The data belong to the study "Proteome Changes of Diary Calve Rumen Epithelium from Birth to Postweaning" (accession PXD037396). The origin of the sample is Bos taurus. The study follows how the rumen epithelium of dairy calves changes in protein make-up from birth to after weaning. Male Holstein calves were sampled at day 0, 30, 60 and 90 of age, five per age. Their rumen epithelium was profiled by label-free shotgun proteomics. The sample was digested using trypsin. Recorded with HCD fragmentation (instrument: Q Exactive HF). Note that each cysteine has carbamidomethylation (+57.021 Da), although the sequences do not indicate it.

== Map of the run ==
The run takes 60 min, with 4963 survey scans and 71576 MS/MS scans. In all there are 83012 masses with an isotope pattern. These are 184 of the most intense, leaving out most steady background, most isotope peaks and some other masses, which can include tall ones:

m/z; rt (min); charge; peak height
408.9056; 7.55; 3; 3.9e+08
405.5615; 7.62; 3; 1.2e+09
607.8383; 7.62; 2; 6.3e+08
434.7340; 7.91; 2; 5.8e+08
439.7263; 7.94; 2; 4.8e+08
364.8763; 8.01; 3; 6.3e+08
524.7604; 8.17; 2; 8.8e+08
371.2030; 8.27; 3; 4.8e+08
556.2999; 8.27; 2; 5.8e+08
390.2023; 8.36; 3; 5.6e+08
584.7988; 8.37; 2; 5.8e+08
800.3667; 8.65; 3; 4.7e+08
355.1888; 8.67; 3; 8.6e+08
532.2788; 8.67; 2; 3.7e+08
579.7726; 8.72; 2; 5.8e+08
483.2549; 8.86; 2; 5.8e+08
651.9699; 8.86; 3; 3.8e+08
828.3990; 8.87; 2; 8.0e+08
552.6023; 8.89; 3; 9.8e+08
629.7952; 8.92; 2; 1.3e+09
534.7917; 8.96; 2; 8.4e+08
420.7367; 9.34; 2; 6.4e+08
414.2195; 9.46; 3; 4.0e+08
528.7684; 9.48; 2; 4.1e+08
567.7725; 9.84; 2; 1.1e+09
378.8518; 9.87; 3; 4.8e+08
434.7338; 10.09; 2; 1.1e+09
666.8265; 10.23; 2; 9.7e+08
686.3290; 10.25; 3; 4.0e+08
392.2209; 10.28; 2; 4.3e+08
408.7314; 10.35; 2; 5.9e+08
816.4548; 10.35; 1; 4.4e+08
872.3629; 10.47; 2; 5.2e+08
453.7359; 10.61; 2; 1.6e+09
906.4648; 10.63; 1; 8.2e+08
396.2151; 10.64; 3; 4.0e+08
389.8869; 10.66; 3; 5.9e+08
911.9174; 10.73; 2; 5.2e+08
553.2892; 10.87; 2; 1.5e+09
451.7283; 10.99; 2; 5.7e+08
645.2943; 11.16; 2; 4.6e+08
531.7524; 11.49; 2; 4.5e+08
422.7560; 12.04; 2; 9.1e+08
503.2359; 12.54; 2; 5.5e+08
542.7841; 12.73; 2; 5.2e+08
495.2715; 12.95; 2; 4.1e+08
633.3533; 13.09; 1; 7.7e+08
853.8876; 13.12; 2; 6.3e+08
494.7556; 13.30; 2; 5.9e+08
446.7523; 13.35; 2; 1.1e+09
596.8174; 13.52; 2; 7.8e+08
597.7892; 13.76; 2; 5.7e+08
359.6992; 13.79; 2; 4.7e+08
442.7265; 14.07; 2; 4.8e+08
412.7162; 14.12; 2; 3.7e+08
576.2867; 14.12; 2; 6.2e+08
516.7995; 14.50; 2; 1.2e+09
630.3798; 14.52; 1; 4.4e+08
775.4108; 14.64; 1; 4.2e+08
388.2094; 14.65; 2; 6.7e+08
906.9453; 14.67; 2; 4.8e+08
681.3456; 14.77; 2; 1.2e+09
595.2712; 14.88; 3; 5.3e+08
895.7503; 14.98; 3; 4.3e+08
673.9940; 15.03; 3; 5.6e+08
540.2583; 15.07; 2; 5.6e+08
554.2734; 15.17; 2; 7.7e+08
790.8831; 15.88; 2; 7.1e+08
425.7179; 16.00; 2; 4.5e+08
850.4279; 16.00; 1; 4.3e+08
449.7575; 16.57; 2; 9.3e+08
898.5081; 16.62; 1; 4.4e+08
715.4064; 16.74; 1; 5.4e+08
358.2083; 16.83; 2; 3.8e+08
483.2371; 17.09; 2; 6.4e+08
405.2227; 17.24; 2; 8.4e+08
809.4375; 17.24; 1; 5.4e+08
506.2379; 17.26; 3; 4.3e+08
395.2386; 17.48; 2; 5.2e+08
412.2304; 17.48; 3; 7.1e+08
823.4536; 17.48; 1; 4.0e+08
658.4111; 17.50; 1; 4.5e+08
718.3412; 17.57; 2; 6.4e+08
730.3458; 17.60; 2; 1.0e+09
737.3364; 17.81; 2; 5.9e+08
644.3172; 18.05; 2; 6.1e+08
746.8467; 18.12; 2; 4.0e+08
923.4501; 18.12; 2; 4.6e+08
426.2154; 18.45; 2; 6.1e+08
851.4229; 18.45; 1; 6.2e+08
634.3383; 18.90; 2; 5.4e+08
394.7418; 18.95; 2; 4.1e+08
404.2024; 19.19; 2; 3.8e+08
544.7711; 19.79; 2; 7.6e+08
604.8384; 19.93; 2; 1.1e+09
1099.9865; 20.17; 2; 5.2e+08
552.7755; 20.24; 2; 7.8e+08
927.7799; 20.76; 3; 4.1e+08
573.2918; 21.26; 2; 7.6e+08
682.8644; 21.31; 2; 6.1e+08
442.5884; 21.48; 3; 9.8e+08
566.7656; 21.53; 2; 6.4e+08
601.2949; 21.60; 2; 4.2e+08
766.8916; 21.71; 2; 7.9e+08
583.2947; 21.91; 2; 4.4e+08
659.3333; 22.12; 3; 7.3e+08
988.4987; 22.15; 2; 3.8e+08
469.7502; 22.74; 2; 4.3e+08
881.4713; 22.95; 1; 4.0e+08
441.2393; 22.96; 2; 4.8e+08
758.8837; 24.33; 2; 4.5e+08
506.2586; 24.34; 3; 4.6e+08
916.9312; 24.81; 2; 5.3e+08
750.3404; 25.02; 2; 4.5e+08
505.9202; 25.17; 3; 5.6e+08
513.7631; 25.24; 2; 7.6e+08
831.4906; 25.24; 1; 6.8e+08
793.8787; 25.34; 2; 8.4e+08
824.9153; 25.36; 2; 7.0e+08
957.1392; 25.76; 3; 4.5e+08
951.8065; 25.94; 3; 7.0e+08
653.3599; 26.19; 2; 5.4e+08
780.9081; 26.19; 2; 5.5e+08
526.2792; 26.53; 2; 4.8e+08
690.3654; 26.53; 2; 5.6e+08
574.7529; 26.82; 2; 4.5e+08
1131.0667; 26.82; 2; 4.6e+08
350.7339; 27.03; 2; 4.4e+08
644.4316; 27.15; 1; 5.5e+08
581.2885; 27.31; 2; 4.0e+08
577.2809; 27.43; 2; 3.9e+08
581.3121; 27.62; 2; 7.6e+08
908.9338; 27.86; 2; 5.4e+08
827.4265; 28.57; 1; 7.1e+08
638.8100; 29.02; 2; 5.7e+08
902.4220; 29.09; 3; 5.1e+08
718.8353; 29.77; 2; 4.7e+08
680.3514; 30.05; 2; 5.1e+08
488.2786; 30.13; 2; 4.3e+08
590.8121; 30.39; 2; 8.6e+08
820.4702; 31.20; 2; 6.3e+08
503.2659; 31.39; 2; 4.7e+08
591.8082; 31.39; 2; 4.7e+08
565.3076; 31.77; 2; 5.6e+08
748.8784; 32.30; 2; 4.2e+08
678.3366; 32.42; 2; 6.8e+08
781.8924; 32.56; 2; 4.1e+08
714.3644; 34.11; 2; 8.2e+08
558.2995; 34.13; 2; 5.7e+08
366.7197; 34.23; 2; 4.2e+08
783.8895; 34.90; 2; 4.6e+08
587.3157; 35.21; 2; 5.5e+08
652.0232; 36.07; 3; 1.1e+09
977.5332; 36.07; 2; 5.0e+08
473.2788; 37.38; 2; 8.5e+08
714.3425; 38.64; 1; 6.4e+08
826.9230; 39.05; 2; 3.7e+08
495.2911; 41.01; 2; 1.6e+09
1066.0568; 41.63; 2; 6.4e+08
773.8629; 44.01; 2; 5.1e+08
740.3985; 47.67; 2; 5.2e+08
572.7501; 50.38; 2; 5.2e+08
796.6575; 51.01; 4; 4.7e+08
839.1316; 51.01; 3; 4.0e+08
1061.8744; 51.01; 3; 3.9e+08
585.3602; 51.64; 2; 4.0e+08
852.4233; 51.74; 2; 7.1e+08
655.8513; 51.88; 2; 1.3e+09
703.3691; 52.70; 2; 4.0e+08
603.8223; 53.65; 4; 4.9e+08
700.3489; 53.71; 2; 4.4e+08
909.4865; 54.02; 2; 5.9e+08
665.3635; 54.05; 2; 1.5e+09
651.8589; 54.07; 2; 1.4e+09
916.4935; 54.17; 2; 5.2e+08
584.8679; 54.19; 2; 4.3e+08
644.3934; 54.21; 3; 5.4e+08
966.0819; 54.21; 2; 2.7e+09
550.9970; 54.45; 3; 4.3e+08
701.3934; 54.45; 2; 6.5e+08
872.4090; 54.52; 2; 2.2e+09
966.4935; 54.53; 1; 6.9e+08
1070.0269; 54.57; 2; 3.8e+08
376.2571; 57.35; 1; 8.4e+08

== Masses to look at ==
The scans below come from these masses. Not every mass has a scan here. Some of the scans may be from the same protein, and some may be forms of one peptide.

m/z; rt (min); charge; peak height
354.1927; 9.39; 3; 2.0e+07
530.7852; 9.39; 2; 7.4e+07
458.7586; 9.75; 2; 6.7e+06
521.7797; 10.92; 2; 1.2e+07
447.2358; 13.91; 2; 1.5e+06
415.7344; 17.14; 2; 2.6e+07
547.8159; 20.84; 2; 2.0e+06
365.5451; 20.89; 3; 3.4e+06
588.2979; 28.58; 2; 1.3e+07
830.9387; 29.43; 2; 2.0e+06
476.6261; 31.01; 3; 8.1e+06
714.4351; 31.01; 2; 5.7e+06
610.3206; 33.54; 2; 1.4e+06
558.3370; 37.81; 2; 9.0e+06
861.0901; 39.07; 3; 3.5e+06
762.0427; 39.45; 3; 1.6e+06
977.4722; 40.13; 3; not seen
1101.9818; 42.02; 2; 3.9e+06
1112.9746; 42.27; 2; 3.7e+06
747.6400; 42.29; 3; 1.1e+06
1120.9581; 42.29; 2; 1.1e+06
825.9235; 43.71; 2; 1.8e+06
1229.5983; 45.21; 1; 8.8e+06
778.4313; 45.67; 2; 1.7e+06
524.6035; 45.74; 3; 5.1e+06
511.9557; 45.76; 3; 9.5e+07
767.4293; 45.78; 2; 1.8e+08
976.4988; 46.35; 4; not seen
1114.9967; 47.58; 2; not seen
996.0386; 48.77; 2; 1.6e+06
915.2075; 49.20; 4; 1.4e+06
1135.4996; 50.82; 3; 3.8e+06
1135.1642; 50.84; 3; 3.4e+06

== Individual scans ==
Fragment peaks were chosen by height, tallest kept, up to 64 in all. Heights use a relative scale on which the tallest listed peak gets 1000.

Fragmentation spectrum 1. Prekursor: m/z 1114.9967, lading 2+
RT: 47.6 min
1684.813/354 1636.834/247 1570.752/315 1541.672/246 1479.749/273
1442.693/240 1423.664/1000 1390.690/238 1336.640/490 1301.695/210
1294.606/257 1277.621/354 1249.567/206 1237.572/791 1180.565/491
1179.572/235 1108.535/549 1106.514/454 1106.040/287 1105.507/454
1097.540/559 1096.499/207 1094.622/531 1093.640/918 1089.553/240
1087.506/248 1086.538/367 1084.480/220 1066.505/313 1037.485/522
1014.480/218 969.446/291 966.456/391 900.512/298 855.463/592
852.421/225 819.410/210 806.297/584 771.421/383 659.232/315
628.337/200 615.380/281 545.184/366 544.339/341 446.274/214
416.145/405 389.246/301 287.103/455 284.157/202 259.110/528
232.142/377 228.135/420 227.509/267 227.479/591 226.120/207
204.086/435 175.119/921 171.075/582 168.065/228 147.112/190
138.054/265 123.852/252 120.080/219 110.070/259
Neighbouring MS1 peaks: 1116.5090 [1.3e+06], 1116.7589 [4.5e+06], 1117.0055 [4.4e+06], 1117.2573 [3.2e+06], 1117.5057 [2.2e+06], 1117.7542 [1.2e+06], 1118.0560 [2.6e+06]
Ion assignments: 120.080 is immonium F | 175.119 is y1+ | 232.142 is y2+ | 259.110 is a2+ | 287.103 is b2+ | 416.145 is b3+ | 446.274 is y4+ | 545.184 is b4+ | 659.232 is b5+ | 806.297 is b6+ | 852.421 is y7+ | 966.456 is y8+ | 1037.485 is y9+ | 1108.535 is y10+ | 1237.572 is y11+ | 1336.640 is y12+ | 1423.664 is y13+ | 1570.752 is y14+ | 1684.813 is y15+
Sequence: (+26)-EMEENFSVEAANYQDTIGR
Conf.: fairly high, 90%

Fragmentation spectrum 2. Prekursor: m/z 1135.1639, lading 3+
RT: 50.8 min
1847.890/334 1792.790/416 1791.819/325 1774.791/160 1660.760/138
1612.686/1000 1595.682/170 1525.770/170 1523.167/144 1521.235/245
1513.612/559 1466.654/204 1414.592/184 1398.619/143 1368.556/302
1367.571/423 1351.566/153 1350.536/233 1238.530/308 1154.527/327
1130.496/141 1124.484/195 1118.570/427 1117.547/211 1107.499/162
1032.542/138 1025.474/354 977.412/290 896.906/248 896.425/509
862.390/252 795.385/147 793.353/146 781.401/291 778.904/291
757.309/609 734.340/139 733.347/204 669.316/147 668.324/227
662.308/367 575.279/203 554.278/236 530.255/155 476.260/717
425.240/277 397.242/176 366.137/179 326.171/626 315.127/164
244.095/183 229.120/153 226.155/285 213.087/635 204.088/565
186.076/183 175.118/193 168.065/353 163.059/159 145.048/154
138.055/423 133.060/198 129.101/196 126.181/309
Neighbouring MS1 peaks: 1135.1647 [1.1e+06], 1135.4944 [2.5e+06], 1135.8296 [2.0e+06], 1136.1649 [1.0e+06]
Ion assignments: 133.060 is y1+ | 213.087 is PD internal | 226.155 is PK internal | 229.120 is DI internal | 244.095 is EN internal | 315.127 is y3-H2O+ | 326.171 is PDL internal | 425.240 is VPDL internal | 554.278 is PDLVE internal | 575.279 is y5+ | 662.308 is y6+ | 668.324 is b6+ | 733.347 is y7+ | 757.309 is b13++ | 781.401 is b7+ | 862.390 is y8+ | 896.425 is b8+ | 977.412 is y9+ | 1025.474 is b9+ | 1124.484 is y10+ | 1154.527 is b10+ | 1238.530 is y11+ | 1350.536 is y12-NH3+ | 1367.571 is y12+ | 1466.654 is y13+ | 1513.612 is b13+ | 1595.682 is b14-NH3+ | 1612.686 is b14+ | 1774.791 is y16-NH3+ | 1791.819 is y16+
Sequence: TPKPEDIDEEEDDVPDLVENFDEASKNEAN
Conf.: high, 99%

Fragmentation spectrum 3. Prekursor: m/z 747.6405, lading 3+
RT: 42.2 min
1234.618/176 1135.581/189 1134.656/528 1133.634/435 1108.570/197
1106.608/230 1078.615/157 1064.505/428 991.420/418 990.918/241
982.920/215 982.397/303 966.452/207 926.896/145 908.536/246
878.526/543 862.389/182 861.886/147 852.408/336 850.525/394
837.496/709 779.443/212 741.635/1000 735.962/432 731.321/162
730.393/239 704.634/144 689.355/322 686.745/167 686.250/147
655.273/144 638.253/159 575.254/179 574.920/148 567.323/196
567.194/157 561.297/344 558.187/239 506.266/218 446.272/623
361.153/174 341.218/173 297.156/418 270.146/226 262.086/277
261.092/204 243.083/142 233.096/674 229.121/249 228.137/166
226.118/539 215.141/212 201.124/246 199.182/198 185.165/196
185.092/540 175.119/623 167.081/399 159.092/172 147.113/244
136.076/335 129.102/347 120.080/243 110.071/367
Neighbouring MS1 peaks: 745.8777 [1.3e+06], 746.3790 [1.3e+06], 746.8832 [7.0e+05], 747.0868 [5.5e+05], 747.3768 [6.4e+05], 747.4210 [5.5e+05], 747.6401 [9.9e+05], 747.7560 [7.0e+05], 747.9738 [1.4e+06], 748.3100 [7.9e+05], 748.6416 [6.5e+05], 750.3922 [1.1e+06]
Compared with scan 1, this peptide measures about 11.92 Da heavier. The peaks in common include that scan's y1+, y4+, y7+ and y8+.
Ion assignments: 120.080 is immonium F | 136.076 is immonium Y | 175.119 is y1+ | 233.096 is a2+ | 243.083 is b2-H2O+ | 261.092 is b2+ | 446.272 is y4+ | 561.297 is y5+ | 689.355 is y6+ | 731.321 is y13++ | 741.635 is precursor-H2O+++ | 852.408 is y7+ | 861.886 is y15++ | 862.389 is y15++ isotope | 966.452 is y8+ | 982.397 is y17-NH3++ | 990.918 is y17++ | 991.420 is y17++ isotope
Sequence: EMEENFSVEAANYQDTIGR and a calcium ion in place of two protons (+37.947 Da), position not fixed by the fragments
Conf.: fairly high, 90%

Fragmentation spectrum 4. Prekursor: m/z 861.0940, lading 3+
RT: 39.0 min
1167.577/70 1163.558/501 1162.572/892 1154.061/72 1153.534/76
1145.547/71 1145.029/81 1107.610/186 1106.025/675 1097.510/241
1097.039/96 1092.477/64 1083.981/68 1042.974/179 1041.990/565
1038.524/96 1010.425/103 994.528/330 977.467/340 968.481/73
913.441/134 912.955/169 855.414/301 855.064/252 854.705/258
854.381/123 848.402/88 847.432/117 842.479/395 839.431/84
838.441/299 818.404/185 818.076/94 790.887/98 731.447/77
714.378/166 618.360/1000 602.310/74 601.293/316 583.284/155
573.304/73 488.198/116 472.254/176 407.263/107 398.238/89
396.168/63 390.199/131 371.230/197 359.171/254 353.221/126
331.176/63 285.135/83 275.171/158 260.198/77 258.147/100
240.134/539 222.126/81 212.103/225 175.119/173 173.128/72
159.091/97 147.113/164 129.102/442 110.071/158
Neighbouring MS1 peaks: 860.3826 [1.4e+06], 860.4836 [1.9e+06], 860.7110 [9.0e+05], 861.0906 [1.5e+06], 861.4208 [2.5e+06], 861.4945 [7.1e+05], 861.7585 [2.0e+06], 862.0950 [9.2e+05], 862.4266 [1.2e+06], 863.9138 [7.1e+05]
Ion assignments: 175.119 is y1+ | 240.134 is b2-H2O+ | 258.147 is b2+ | 353.221 is b3-H2O+ | 371.230 is b3+ | 790.887 is y13++ | 818.076 is y20+++ | 818.404 is y20+++ isotope | 838.441 is y7+ | 847.432 is y14++ | 855.414 is precursor-NH3+++ | 912.955 is y15++ | 968.481 is y16-H2O++ | 977.467 is y16++ | 1038.524 is y9+ | 1041.990 is y17++ | 1097.510 is y18-NH3++ | 1106.025 is y18++ | 1154.061 is y19-NH3++ | 1162.572 is y19++ | 1167.577 is y10+
Sequence: EKLQEEMLQREEAESTLQSFR
Conf.: high, 99%

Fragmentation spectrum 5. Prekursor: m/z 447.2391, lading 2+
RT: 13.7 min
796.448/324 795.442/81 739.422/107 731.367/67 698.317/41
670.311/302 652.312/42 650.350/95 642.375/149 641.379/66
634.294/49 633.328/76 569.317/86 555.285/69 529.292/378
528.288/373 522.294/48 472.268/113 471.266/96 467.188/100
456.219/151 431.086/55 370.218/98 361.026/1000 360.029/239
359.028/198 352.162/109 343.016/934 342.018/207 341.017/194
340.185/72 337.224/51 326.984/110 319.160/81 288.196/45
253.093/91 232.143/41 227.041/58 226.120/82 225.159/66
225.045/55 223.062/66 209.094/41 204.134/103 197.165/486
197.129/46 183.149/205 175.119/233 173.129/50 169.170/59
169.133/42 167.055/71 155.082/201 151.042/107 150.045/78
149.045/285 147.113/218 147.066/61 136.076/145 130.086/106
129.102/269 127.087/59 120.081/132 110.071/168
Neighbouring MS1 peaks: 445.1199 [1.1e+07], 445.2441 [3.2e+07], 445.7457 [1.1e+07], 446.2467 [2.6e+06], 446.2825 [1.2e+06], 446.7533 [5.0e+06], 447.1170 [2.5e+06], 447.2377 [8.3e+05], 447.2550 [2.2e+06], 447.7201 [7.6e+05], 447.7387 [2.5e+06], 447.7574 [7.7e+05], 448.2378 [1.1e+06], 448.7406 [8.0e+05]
Ion assignments: 120.081 is immonium F | 129.102 is y1-H2O+ | 130.086 is y1-NH3+ | 147.113 is y1+ | 226.120 is b2-H2O+ | 522.294 is y4+ | 633.328 is y5-NH3+ | 634.294 is b5+ | 650.350 is y5+
Sequence: DKQDFLK
Conf.: fairly high, 90%

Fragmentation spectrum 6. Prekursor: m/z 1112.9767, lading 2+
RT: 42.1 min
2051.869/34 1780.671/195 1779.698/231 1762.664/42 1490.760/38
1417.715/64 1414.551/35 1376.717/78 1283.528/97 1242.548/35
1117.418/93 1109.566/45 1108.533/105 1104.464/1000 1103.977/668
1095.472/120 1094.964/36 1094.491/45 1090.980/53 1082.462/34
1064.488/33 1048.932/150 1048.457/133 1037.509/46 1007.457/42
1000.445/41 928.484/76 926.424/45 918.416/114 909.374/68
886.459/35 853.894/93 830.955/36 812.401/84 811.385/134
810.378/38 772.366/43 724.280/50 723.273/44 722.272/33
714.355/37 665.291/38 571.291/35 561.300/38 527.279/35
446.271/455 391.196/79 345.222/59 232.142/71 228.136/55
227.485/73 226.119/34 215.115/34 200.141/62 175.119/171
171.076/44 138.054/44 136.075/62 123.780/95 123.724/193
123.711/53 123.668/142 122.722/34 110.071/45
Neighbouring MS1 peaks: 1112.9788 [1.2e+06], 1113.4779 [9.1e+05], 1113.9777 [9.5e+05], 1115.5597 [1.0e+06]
Ion assignments: none made
Sequence: unassigned

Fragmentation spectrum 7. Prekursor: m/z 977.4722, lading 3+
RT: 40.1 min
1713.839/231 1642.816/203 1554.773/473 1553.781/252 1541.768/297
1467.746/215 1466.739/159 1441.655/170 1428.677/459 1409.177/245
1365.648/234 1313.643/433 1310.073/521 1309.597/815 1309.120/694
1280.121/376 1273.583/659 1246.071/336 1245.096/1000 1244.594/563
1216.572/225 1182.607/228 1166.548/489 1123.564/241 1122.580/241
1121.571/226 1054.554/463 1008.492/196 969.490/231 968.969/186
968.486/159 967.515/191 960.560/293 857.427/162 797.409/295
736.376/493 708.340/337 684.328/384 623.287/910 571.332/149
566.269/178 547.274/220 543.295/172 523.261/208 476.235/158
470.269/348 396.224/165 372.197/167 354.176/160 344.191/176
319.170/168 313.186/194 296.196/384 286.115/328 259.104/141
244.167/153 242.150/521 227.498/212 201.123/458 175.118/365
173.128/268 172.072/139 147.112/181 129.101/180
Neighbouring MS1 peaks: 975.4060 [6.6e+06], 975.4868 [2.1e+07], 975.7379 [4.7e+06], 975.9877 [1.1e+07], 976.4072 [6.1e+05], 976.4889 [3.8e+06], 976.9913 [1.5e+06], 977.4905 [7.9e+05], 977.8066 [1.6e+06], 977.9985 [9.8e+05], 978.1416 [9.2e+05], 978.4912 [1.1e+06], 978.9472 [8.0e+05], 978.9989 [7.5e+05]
Ion assignments: 129.101 is y1-H2O+ | 147.112 is y1+ | 173.128 is a2+ | 201.123 is b2+ | 1008.492 is b11+ | 1121.571 is b12+ | 1122.580 is b12+ isotope
Sequence: TVTFGFGSGPGLSFADLASSNSGDFAFGSK at M+2
Conf.: low, 45%

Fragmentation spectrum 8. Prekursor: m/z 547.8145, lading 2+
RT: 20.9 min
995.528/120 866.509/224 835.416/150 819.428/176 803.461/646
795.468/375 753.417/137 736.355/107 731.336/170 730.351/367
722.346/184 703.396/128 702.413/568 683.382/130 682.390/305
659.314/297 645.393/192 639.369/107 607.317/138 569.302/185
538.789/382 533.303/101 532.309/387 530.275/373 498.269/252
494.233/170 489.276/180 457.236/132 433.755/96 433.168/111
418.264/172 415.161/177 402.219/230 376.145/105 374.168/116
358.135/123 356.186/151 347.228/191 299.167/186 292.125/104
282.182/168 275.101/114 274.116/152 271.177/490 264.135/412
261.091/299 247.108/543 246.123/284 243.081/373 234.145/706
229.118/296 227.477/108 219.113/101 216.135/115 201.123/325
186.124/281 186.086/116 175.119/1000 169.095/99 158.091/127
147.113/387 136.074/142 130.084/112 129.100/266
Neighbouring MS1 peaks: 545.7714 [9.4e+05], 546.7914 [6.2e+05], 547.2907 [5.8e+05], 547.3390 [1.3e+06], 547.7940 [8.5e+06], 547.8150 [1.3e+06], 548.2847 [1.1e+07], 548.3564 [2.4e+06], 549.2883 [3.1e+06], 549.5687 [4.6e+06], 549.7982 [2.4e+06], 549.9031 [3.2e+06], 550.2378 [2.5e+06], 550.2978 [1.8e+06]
Ion assignments: 130.084 is y1-NH3+ | 147.113 is y1+ | 201.123 is a2+ | 229.118 is b2+ | 433.755 is y7++ | 489.276 is y8-H2O++ | 722.346 is b6+ | 753.417 is y6+ | 835.416 is b7+ | 866.509 is y7+
Sequence: VELNHELIK
Conf.: fairly high, 90%
Probably mixed in: QYTGINAISK/2 at m/z 547.79, with 234.145 is y2+ | 347.228 is y3+ | 418.264 is y4+ | 532.309 is y5+ | 645.393 is y6+ | 702.413 is y7+ | 803.461 is y8+

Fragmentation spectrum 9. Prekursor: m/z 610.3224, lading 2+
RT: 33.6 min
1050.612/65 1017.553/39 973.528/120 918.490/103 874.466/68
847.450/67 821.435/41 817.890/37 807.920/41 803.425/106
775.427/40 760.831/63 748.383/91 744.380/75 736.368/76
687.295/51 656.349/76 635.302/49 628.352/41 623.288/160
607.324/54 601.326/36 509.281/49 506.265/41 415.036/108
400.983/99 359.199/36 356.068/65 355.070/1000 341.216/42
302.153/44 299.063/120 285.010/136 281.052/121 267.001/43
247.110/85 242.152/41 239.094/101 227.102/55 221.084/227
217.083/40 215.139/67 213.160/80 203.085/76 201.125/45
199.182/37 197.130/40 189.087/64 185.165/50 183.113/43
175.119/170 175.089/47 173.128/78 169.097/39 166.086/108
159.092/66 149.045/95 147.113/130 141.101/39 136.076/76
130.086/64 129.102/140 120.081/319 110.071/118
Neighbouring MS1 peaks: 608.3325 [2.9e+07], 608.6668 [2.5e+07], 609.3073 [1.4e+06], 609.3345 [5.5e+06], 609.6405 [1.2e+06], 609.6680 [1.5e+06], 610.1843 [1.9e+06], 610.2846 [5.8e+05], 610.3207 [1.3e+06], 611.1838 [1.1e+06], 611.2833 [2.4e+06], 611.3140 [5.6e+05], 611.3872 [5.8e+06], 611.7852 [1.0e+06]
Ion assignments: 175.089 is a2+ | 175.119 is y1+ | 203.085 is b2+ | 302.153 is b3+ | 359.199 is y3-H2O+ | 509.281 is y9++ | 635.302 is y5+ | 748.383 is y6+ | 847.450 is y7+ | 918.490 is y8+ | 1017.553 is y9+
Sequence: MAVAVLEETTR
Conf.: fairly high, 90%

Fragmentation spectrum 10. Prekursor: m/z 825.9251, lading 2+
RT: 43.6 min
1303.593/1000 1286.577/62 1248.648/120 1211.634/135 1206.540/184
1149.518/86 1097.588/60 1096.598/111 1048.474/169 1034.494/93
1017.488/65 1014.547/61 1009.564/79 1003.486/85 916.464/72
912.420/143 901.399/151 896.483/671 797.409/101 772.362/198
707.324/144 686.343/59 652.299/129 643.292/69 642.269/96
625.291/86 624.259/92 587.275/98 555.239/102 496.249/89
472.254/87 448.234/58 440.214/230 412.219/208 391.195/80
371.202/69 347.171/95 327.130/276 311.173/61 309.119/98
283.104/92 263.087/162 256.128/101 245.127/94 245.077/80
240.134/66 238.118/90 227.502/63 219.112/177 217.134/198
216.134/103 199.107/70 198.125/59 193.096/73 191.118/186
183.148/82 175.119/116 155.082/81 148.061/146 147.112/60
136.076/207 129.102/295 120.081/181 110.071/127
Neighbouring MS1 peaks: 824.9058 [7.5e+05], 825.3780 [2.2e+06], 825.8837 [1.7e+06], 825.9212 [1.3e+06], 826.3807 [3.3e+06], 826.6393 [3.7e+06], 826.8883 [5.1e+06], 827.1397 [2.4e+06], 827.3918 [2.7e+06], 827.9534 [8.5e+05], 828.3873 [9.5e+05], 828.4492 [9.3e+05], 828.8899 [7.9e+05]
Ion assignments: 110.071 is immonium H | 129.102 is y1-H2O+ | 147.112 is y1+ | 216.134 is y2-H2O+ | 309.119 is b3-H2O+ | 311.173 is T(-h2o)NL internal | 327.130 is b3+ | 371.202 is y3+ | 412.219 is a4+ | 440.214 is b4+ | 472.254 is y4+ | 555.239 is b5+ | 587.275 is y5+ | 624.259 is b6-H2O+ | 642.269 is b6+ | 686.343 is y6+ | 896.483 is y8+ | 1009.564 is y9+ | 1096.598 is y10+ | 1211.634 is y11+
Sequence: ET(-h2o)NLDSLPLVDTHSK
Conf.: low, 60%
Other candidates: E(-h2o)TNLDSLPLVDTHSK, very low, 30%
The site of the modification is ambiguous.

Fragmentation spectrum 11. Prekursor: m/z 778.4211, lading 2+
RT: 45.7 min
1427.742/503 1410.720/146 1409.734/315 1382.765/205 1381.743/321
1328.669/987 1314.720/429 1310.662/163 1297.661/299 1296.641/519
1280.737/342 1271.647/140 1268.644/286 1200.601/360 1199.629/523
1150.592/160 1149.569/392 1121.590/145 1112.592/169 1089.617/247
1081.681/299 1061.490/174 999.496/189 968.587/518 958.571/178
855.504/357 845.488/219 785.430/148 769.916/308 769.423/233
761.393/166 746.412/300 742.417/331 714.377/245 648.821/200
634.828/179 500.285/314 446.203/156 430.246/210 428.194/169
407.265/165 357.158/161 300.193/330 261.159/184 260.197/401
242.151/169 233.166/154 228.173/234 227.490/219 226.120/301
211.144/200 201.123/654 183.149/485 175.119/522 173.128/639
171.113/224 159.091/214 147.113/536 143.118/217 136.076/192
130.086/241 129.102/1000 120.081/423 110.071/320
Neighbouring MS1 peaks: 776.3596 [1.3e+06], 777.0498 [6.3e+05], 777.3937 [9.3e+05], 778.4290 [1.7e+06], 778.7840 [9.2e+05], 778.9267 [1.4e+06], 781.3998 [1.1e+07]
Ion assignments: 120.081 is immonium F | 129.102 is y1-H2O+ | 130.086 is y1-NH3+ | 147.113 is y1+ | 211.144 is b2-NH3+ | 228.173 is b2+ | 260.197 is y2+ | 407.265 is y3+ | 648.821 is b11++ | 714.377 is y12++ | 742.417 is y6+ | 769.423 is precursor-H2O++ | 769.916 is precursor-NH3++ | 999.496 is y8+ | 1112.592 is y9+ | 1121.590 is a10+ | 1149.569 is b10+ | 1199.629 is y10+ | 1268.644 is a11+ | 1296.641 is b11+ | 1310.662 is y11-H2O+ | 1328.669 is y11+ | 1381.743 is a12+ | 1409.734 is b12+ | 1410.720 is y12-NH3+ | 1427.742 is y12+
Sequence: KVESLQEEIAFLK and a sodium ion in place of a proton (+21.982 Da), position not fixed by the fragments
Conf.: fairly high, 90%

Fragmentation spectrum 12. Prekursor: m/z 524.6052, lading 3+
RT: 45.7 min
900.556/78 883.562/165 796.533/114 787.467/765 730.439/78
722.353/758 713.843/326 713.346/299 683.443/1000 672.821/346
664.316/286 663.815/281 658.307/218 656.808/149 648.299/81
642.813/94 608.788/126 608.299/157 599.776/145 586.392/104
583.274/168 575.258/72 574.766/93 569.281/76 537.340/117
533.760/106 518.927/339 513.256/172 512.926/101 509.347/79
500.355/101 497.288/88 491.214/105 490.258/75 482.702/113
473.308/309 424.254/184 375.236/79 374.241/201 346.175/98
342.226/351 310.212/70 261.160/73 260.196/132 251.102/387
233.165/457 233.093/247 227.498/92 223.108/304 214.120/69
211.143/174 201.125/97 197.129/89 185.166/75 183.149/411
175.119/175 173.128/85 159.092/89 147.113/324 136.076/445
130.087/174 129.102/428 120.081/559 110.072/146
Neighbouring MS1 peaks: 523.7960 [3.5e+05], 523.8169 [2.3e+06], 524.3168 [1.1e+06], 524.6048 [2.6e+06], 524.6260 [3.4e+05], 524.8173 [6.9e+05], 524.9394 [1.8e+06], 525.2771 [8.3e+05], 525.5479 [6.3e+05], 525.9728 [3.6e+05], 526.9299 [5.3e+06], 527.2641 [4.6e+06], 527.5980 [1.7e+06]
Against scan 11, this peptide measures about 15.97 Da heavier. Shared peaks include scan 11's y1+ and y2+. Shifted by that mass, divided by the ion's charge: scan 11's b11++ to 656.808, y12++ to 722.353.
Ion assignments: 120.081 is immonium F | 129.102 is y1-H2O+ | 130.087 is y1-NH3+ | 147.113 is y1+ | 211.143 is b2-NH3+ | 260.196 is y2+ | 482.702 is b8-NH3++ | 491.214 is b8++ | 518.927 is precursor-NH3+++ | 574.766 is b10-NH3++ | 583.274 is b10++ | 648.299 is b11-NH3++ | 656.808 is b11++ | 663.815 is y11-H2O++ | 664.316 is y11-NH3++ | 672.821 is y11++ | 713.346 is b12++ | 713.843 is y12-NH3++ | 722.353 is y12++
Sequence: KVESLQEEIAFLK plus a calcium ion in place of two protons (+37.947 Da), site not determined
Conf.: fairly high, 90%

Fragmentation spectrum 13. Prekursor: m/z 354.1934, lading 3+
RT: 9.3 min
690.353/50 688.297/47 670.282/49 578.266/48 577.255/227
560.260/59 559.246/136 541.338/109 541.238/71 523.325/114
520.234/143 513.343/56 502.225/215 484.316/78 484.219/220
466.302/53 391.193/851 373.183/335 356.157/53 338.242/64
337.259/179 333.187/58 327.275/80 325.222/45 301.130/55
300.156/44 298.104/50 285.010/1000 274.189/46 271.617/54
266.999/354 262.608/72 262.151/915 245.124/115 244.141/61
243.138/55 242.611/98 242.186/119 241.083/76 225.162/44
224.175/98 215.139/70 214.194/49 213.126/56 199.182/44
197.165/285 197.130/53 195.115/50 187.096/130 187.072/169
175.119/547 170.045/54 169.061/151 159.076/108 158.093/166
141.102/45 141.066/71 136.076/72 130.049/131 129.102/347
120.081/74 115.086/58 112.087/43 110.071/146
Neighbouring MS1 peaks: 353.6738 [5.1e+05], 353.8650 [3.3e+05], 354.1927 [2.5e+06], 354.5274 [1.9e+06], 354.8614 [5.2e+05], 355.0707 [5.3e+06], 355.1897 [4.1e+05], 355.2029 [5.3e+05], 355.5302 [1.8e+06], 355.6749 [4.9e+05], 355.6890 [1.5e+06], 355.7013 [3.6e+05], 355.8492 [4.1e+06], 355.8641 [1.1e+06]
Ion assignments: 112.087 is immonium R-NH3 | 158.093 is y1-NH3+ | 159.076 is EG-CO internal | 169.061 is EG-H2O internal | 175.119 is y1+ | 187.072 is EG internal | 187.096 is y3-H2O++ | 214.194 is a2+ | 224.175 is b2-H2O+ | 225.162 is b2-NH3+ | 242.186 is b2+ | 244.141 is y2-H2O+ | 245.124 is y2-NH3+ | 262.151 is y2+ | 300.156 is LEG internal | 327.275 is a3+ | 337.259 is b3-H2O+ | 338.242 is b3-NH3+ | 373.183 is y3-H2O+ | 391.193 is y3+ | 466.302 is b4-H2O+ | 484.316 is b4+ | 502.225 is y4-H2O+ | 520.234 is y4+ | 523.325 is b5-H2O+ | 541.338 is b5+ | 559.246 is y5-H2O+ | 577.255 is y5+ | 688.297 is y6-H2O+
Sequence: KLLEGEESR
Conf.: high, 99%

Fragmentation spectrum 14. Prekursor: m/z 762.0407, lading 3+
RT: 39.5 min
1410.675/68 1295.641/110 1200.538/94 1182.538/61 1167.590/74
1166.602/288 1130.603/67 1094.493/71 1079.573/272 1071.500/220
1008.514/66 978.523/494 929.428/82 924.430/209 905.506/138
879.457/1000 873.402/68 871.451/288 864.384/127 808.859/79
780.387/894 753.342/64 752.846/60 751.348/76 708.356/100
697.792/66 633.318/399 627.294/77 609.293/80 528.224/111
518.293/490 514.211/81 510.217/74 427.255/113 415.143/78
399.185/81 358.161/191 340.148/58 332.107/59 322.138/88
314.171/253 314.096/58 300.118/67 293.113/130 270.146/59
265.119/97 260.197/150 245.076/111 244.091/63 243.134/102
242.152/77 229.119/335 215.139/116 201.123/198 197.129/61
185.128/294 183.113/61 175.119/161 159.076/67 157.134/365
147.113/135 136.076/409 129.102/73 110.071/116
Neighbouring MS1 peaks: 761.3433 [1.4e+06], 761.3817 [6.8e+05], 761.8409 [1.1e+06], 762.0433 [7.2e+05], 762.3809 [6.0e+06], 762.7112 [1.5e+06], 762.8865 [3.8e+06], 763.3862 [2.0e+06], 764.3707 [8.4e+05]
Ion assignments: 110.071 is immonium H | 129.102 is y1-H2O+ | 136.076 is immonium Y | 147.113 is y1+ | 157.134 is a2+ | 185.128 is b2+ | 260.197 is y2+ | 314.171 is b3+ | 427.255 is b4+ | 751.348 is y13++ | 808.859 is y14++ | 864.384 is y15-NH3++ | 871.451 is y8+ | 929.428 is y16++ | 1008.514 is y9+
Sequence: AIELLQDYSDQHPENAAEIK
Conf.: fairly high, 90%
Probably mixed in: SAYEFSETESMLK/2 at m/z 761.34, with 159.076 is b2+ | 322.138 is b3+ | 708.356 is y6+ | 924.430 is y8+ | 1071.500 is y9+ | 1200.538 is y10+

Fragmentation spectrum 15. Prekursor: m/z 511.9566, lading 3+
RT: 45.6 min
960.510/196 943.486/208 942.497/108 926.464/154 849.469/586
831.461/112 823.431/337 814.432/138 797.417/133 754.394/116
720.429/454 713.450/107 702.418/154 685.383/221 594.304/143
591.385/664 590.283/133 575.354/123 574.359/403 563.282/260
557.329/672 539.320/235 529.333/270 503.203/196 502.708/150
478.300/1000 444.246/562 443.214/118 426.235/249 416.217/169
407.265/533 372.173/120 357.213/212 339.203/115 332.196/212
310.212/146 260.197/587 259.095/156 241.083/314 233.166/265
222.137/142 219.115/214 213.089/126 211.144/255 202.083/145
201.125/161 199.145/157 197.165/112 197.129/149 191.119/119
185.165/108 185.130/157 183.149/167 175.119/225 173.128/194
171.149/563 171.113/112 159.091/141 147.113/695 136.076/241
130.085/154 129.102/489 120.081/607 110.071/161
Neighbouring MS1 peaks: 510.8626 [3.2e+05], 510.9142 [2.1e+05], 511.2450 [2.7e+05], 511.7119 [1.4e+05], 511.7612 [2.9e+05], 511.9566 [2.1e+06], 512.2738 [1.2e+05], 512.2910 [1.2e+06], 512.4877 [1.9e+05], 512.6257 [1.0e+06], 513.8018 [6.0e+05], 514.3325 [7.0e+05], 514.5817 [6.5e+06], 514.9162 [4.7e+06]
Against scan 11, this peptide measures about 21.98 Da lighter. Recurring here: that scan's y1+, y2+ and y3+. Moved by the same mass: scan 11's y6+ to 720.429.
Ion assignments: 120.081 is immonium F | 129.102 is y1-H2O+ | 130.085 is y1-NH3+ | 147.113 is y1+ | 173.128 is SL-CO internal | 185.130 is IA internal | 201.125 is SL internal | 211.144 is b2-NH3+ | 241.083 is EE-H2O internal | 259.095 is EE internal | 260.197 is y2+ | 332.196 is IAF internal | 339.203 is b3-H2O+ | 357.213 is b3+ | 407.265 is y3+ | 426.235 is b4-H2O+ | 443.214 is EEIA internal | 444.246 is b4+ | 478.300 is y4+ | 529.333 is a5+ | 539.320 is b5-H2O+ | 557.329 is b5+ | 574.359 is y5-NH3+ | 591.385 is y5+ | 685.383 is b6+ | 702.418 is y6-H2O+ | 720.429 is y6+ | 814.432 is b7+ | 831.461 is y7-H2O+ | 849.469 is y7+ | 960.510 is y8-NH3+
Sequence: KVESLQEEIAFLK
Conf.: high, 99%

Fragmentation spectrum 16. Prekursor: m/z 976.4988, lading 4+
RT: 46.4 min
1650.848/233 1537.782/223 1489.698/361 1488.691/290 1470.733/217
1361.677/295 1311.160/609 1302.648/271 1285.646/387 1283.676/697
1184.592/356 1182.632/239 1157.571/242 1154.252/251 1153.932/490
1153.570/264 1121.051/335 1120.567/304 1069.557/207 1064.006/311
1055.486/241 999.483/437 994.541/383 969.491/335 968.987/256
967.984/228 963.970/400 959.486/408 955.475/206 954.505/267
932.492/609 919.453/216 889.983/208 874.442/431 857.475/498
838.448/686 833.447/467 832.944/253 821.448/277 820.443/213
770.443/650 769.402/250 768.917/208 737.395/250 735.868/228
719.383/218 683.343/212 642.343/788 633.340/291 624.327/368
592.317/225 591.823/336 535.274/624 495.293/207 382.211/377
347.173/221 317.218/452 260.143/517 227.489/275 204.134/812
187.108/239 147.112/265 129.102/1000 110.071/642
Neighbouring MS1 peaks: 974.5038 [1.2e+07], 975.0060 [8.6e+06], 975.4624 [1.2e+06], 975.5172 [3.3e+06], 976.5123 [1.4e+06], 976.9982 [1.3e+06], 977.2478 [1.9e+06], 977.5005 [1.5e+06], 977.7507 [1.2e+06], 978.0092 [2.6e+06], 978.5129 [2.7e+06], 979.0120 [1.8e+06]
Ion assignments: none made
Sequence: unknown

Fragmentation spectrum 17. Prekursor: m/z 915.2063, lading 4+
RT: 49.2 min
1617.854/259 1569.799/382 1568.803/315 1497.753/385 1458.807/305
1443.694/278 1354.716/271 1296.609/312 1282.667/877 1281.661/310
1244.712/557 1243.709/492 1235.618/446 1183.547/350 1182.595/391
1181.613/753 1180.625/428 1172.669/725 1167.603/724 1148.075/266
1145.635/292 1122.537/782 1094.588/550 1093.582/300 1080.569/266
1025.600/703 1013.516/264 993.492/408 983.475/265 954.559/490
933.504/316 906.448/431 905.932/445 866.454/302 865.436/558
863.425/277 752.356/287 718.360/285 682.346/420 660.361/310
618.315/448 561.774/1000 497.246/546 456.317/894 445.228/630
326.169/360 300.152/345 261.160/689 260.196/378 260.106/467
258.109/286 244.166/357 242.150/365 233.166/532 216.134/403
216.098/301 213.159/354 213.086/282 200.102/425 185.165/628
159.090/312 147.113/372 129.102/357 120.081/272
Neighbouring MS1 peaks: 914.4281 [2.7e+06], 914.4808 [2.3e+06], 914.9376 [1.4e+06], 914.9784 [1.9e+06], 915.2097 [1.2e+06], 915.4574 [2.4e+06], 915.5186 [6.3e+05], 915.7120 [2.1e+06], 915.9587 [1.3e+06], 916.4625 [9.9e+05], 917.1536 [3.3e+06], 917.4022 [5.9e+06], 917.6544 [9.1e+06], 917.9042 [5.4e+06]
Ion assignments: 326.169 is PDL internal | 445.228 is y4+ | 497.246 is b8++ | 561.774 is b9++ | 618.315 is b10++ | 660.361 is y6+ | 682.346 is b11++ | 752.356 is b6+ | 863.425 is y15++ | 865.436 is b7+ | 983.475 is y17-NH3++ | 993.492 is b8+ | 1122.537 is b9+ | 1148.075 is y20++ | 1235.618 is b10+ | 1443.694 is y13-NH3+
Sequence: KLHDEEIQELQAQIQEQHVQIDMDVSKPDLT
Conf.: fairly high, 90%

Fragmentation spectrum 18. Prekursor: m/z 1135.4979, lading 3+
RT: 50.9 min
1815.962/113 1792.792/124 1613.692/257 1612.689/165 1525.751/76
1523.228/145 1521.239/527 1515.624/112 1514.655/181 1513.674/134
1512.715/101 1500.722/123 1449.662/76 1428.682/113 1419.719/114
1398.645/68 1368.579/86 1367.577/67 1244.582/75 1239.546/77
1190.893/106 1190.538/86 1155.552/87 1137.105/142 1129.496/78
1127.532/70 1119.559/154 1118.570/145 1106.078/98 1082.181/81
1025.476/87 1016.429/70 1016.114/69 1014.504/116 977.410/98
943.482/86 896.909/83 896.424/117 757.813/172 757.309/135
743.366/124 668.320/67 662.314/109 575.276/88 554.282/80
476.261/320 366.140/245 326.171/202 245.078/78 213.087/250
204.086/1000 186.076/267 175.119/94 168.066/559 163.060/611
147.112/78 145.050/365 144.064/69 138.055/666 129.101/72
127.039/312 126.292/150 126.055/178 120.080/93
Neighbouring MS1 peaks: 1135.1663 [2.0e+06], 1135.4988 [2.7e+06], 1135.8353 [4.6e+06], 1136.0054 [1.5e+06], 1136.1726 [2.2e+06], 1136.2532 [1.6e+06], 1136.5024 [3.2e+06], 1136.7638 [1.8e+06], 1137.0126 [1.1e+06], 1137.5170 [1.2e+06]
Ion assignments: 120.080 is immonium F | 575.276 is y5+ | 662.314 is y6+ | 668.320 is b6+ | 757.309 is b13++ | 757.813 is b13++ isotope | 896.424 is b8+ | 977.410 is y9+ | 1025.476 is b9+ | 1129.496 is precursor-NH3+++ | 1367.577 is y12+ | 1368.579 is y24++ | 1612.689 is b14+ | 1613.692 is b14+ isotope
Sequence: TPKPEDIDEEEDDVPDLVENFDEASKNEAN at M+1
Conf.: medium, 70%
Other candidates: TPKPEDIDEEEDDVPDLVEN(deam)FDEASKNEAN, very low, 10%
Either deamidation, or the instrument picked a heavier isotope.

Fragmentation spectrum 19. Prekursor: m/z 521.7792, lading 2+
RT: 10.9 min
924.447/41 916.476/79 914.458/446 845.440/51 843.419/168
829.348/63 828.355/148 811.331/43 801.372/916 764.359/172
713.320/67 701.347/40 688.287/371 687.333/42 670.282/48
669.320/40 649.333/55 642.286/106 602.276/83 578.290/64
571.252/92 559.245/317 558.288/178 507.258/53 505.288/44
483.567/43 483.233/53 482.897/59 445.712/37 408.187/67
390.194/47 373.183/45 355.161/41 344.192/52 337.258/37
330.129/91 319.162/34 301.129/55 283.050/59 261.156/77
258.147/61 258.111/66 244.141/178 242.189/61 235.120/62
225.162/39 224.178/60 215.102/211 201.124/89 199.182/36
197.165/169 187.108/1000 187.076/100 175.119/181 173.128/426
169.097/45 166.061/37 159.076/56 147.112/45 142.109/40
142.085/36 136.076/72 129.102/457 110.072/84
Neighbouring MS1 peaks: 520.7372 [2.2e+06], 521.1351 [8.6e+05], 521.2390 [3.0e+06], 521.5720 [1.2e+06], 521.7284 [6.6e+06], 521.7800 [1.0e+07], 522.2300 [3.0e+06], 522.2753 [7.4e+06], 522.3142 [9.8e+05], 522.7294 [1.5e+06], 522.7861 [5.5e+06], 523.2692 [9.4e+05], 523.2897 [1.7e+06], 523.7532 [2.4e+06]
Relative to scan 13, the neutral mass is about 18.01 Da lighter. The peaks in common include that scan's b2+ and y1+. Moved by the same mass: that scan's y2+ to 244.141, y3+ to 373.183, y5+ to 559.245.
Ion assignments: 175.119 is y1+ | 224.178 is b2-H2O+ | 225.162 is b2-NH3+ | 242.189 is b2+ | 244.141 is y2+ | 337.258 is b3-H2O+ | 373.183 is y3+ | 559.245 is y5+ | 670.282 is y6-H2O+ | 688.287 is y6+ | 801.372 is y7+ | 914.458 is y8+
Sequence: KLLEGEES(-h2o)R
Conf.: fairly high, 85%

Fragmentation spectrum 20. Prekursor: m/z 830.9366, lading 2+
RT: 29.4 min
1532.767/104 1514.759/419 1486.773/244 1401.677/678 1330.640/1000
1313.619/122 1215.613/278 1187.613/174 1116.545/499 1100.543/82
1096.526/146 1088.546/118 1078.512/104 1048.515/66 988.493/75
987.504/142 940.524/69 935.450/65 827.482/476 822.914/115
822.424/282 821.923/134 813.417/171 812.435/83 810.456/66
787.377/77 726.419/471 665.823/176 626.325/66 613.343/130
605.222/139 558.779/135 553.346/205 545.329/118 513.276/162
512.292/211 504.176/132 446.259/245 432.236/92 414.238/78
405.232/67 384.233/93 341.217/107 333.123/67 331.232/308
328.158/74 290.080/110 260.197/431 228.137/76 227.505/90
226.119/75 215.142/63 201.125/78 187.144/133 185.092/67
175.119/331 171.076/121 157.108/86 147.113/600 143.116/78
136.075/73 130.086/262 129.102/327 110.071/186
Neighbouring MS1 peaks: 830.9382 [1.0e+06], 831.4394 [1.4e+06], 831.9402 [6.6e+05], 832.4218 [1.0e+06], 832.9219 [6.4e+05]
Ion assignments: 129.102 is y1-H2O+ | 130.086 is y1-NH3+ | 147.113 is y1+ | 260.197 is y2+ | 290.080 is CE internal | 331.232 is y3+ | 384.233 is b3+ | 405.232 is b7-H2O++ | 414.238 is b7++ | 446.259 is y4+ | 504.176 is CEVD internal | 512.292 is b4+ | 545.329 is y5+ | 558.779 is b9++ | 613.343 is b5+ | 665.823 is b11++ | 726.419 is b6+ | 810.456 is b7-NH3+ | 821.923 is precursor-H2O++ | 822.424 is precursor-NH3++ | 827.482 is b7+ | 935.450 is y8+ | 987.504 is b8+ | 1088.546 is a9+ | 1116.545 is b9+ | 1187.613 is a10+ | 1215.613 is b10+ | 1313.619 is b11-NH3+ | 1330.640 is b11+ | 1401.677 is b12+ | 1486.773 is y13-H2O+ | 1514.759 is b13+
Sequence: RQVQTLTCEVDALK
Conf.: high, 99%

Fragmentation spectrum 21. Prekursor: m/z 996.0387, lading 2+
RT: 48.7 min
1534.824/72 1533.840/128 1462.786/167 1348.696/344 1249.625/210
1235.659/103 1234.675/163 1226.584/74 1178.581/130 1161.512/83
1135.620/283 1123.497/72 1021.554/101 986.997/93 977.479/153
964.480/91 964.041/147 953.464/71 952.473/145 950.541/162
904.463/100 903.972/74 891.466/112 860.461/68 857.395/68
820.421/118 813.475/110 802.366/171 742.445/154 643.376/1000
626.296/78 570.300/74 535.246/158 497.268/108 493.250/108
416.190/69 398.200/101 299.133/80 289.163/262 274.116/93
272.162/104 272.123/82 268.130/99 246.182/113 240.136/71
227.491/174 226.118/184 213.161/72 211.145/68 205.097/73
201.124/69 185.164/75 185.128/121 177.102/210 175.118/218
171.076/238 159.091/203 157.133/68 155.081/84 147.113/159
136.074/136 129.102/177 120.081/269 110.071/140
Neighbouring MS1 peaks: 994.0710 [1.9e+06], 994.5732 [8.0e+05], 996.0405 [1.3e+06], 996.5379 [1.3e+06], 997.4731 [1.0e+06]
Ion assignments: 110.071 is immonium H | 129.102 is y1-H2O+ | 147.113 is y1+ | 155.081 is PG internal | 157.133 is a2+ | 159.091 is immonium W | 185.128 is b2+ | 185.164 is LV-CO internal | 213.161 is LV internal | 246.182 is y2+ | 272.162 is b3+ | 274.116 is SW internal | 299.133 is PGSG internal | 398.200 is PGSGV internal | 416.190 is ASWA internal | 497.268 is PGSGVV internal | 626.296 is b6-H2O+ | 643.376 is y7+ | 742.445 is y8+ | 813.475 is y9+ | 860.461 is y17++ | 903.972 is y18++ | 950.541 is y10+ | 952.473 is b9-H2O+ | 953.464 is b9-NH3+ | 1135.620 is y12+ | 1178.581 is b11+ | 1234.675 is y13+ | 1249.625 is b12+ | 1348.696 is b13+ | 1462.786 is y15+ | 1533.840 is y16+
Sequence: IASWADLVNAHAVPGSGVVK
Conf.: high, 99%

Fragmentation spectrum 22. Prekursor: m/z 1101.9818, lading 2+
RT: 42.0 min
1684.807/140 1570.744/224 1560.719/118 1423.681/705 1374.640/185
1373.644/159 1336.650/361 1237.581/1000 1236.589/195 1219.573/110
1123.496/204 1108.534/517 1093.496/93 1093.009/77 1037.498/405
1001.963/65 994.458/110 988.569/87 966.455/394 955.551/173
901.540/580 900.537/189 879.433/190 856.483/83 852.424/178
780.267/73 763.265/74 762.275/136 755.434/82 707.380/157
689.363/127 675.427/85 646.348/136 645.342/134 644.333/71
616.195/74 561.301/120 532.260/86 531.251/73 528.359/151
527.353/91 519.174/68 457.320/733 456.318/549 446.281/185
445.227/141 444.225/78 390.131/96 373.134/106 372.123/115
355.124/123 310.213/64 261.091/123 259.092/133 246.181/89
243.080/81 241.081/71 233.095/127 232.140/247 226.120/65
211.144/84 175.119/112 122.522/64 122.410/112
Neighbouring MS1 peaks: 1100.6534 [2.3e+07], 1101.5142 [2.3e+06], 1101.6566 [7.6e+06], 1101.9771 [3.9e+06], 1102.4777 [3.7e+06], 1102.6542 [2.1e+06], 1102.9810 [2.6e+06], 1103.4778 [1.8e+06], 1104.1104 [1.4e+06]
Relative to scan 1, this peptide measures about 26.03 Da lighter. The peaks in common include that scan's y8+, y9+, y10+, y11+, y12+, y13+, y14+ and y15+.
Ion assignments: 175.119 is y1+ | 232.140 is y2+ | 233.095 is a2+ | 241.081 is EE-H2O internal | 243.080 is b2-H2O+ | 259.092 is EE internal | 261.091 is b2+ | 355.124 is EEN-H2O internal | 372.123 is b3-H2O+ | 373.134 is EEN internal | 390.131 is b3+ | 446.281 is y4+ | 519.174 is b4+ | 561.301 is y5+ | 616.195 is b5-NH3+ | 689.363 is y6+ | 762.275 is b6-H2O+ | 763.265 is b6-NH3+ | 852.424 is y7+ | 966.455 is y8+ | 1037.498 is y9+ | 1108.534 is y10+ | 1219.573 is y11-H2O+ | 1237.581 is y11+ | 1336.650 is y12+ | 1423.681 is y13+ | 1570.744 is y14+ | 1684.807 is y15+
Sequence: EMEENFSVEAANYQDTIGR
Conf.: high, 99%

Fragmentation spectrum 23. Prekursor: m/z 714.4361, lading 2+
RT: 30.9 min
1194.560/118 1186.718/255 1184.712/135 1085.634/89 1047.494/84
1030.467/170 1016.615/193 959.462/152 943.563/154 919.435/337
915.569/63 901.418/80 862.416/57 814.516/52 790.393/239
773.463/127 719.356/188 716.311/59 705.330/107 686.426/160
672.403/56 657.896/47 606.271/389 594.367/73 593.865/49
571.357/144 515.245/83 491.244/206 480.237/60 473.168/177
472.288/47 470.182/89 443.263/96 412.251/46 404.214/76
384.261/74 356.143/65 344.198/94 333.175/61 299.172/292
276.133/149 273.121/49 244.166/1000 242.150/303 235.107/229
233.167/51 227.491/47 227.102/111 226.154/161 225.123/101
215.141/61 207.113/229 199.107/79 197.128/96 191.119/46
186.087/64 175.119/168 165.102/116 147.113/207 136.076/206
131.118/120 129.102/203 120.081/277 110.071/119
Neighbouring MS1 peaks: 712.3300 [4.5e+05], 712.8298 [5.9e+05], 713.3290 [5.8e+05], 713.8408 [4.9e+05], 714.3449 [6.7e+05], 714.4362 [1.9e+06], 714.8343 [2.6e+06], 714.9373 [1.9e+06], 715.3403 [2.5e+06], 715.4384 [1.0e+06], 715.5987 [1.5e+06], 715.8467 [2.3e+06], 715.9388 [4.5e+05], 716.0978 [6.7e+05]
Ion assignments: 120.081 is immonium F | 129.102 is y1-H2O+ | 147.113 is y1+ | 225.123 is b2-NH3+ | 226.154 is y2-H2O+ | 242.150 is b2+ | 244.166 is y2+ | 299.172 is b3+ | 344.198 is PVF internal | 384.261 is a4+ | 412.251 is b4+ | 443.263 is PVFV internal | 472.288 is y4-H2O+ | 593.865 is y11++ | 657.896 is y12++ | 686.426 is y6+ | 814.516 is y7+ | 915.569 is y8+ | 1016.615 is y9+ | 1085.634 is b10+ | 1184.712 is b11+ | 1186.718 is y11+
Sequence: LQGITTKPVFVPK
Conf.: high, 99%

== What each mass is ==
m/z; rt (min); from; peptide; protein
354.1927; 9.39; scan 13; KLLEGEESR; VIM (or a close relative)
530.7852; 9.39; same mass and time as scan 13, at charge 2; KLLEGEESR; VIM (or a close relative)
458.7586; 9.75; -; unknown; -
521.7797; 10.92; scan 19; KLLEGEES(-h2o)R; VIM (or a close relative)
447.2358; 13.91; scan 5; DKQDFLK; RANBP2
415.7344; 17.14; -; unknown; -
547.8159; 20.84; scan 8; VELNHELIK; TRIM25
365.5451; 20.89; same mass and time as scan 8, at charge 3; VELNHELIK; TRIM25
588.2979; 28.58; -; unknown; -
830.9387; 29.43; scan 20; RQVQTLTCEVDALK; VIM
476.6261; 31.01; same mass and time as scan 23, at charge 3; LQGITTKPVFVPK; TRIM25
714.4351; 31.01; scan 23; LQGITTKPVFVPK; TRIM25
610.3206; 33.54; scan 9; MAVAVLEETTR; RANBP2
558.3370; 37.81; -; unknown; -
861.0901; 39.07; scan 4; EKLQEEMLQREEAESTLQSFR; VIM
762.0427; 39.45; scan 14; AIELLQDYSDQHPENAAEIK; SRP72
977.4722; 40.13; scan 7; TVTFGFGSGPGLSFADLASSNSGDFAFGSK at M+2 (only a guess); RANBP2, if the peptide is right
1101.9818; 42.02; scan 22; EMEENFSVEAANYQDTIGR; VIM
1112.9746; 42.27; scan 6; unknown; -
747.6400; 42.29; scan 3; EMEENFSVEAANYQDTIGR plus a calcium ion in place of two protons (+37.947 Da), site not determined; VIM
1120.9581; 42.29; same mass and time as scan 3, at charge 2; EMEENFSVEAANYQDTIGR, carrying a calcium ion in place of two protons (+37.947 Da) at an undetermined site; VIM
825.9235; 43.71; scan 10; ET(-h2o)NLDSLPLVDTHSK (site uncertain); VIM
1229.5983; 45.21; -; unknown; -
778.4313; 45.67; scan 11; KVESLQEEIAFLK, carrying a sodium ion in place of a proton (+21.982 Da) at an undetermined site; VIM
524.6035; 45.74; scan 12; KVESLQEEIAFLK with a calcium ion in place of two protons (+37.947 Da) (unlocalised); VIM
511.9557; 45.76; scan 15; KVESLQEEIAFLK; VIM
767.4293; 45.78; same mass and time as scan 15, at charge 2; KVESLQEEIAFLK; VIM
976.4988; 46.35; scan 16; unknown; -
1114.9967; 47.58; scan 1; (+26)-EMEENFSVEAANYQDTIGR; VIM
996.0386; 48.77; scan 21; IASWADLVNAHAVPGSGVVK; UMPS
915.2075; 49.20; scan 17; KLHDEEIQELQAQIQEQHVQIDMDVSKPDLT; VIM
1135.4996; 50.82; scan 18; TPKPEDIDEEEDDVPDLVENFDEASKNEAN at M+1 (uncertain); BTF3L4, if the peptide is right
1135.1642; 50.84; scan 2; TPKPEDIDEEEDDVPDLVENFDEASKNEAN; BTF3L4

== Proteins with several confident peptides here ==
- Scans 1, 3, 4, 10, 11, 12, 13, 15, 17, 19, 20 and 22: 7 peptides of Vimentin (VIM, P48616). These scans cover residues 187-207, 223-266, 321-334, 346-364, 402-410 and 425-439 of its 466 residues. 1 of the peptides could also come from a close relative.
- Scans 5 and 9: 2 peptides of E3 SUMO-protein ligase RanBP2 (RANBP2, A0A3Q1LLS4). These scans cover residues 446-452 and 2364-2374 of its 3117 residues. Scan 7 may belong here too.
- Scans 8 and 23: 2 peptides of E3 ubiquitin/ISG15 ligase TRIM25 (TRIM25, A6QLA8). These scans cover residues 315-336 of its 631 residues.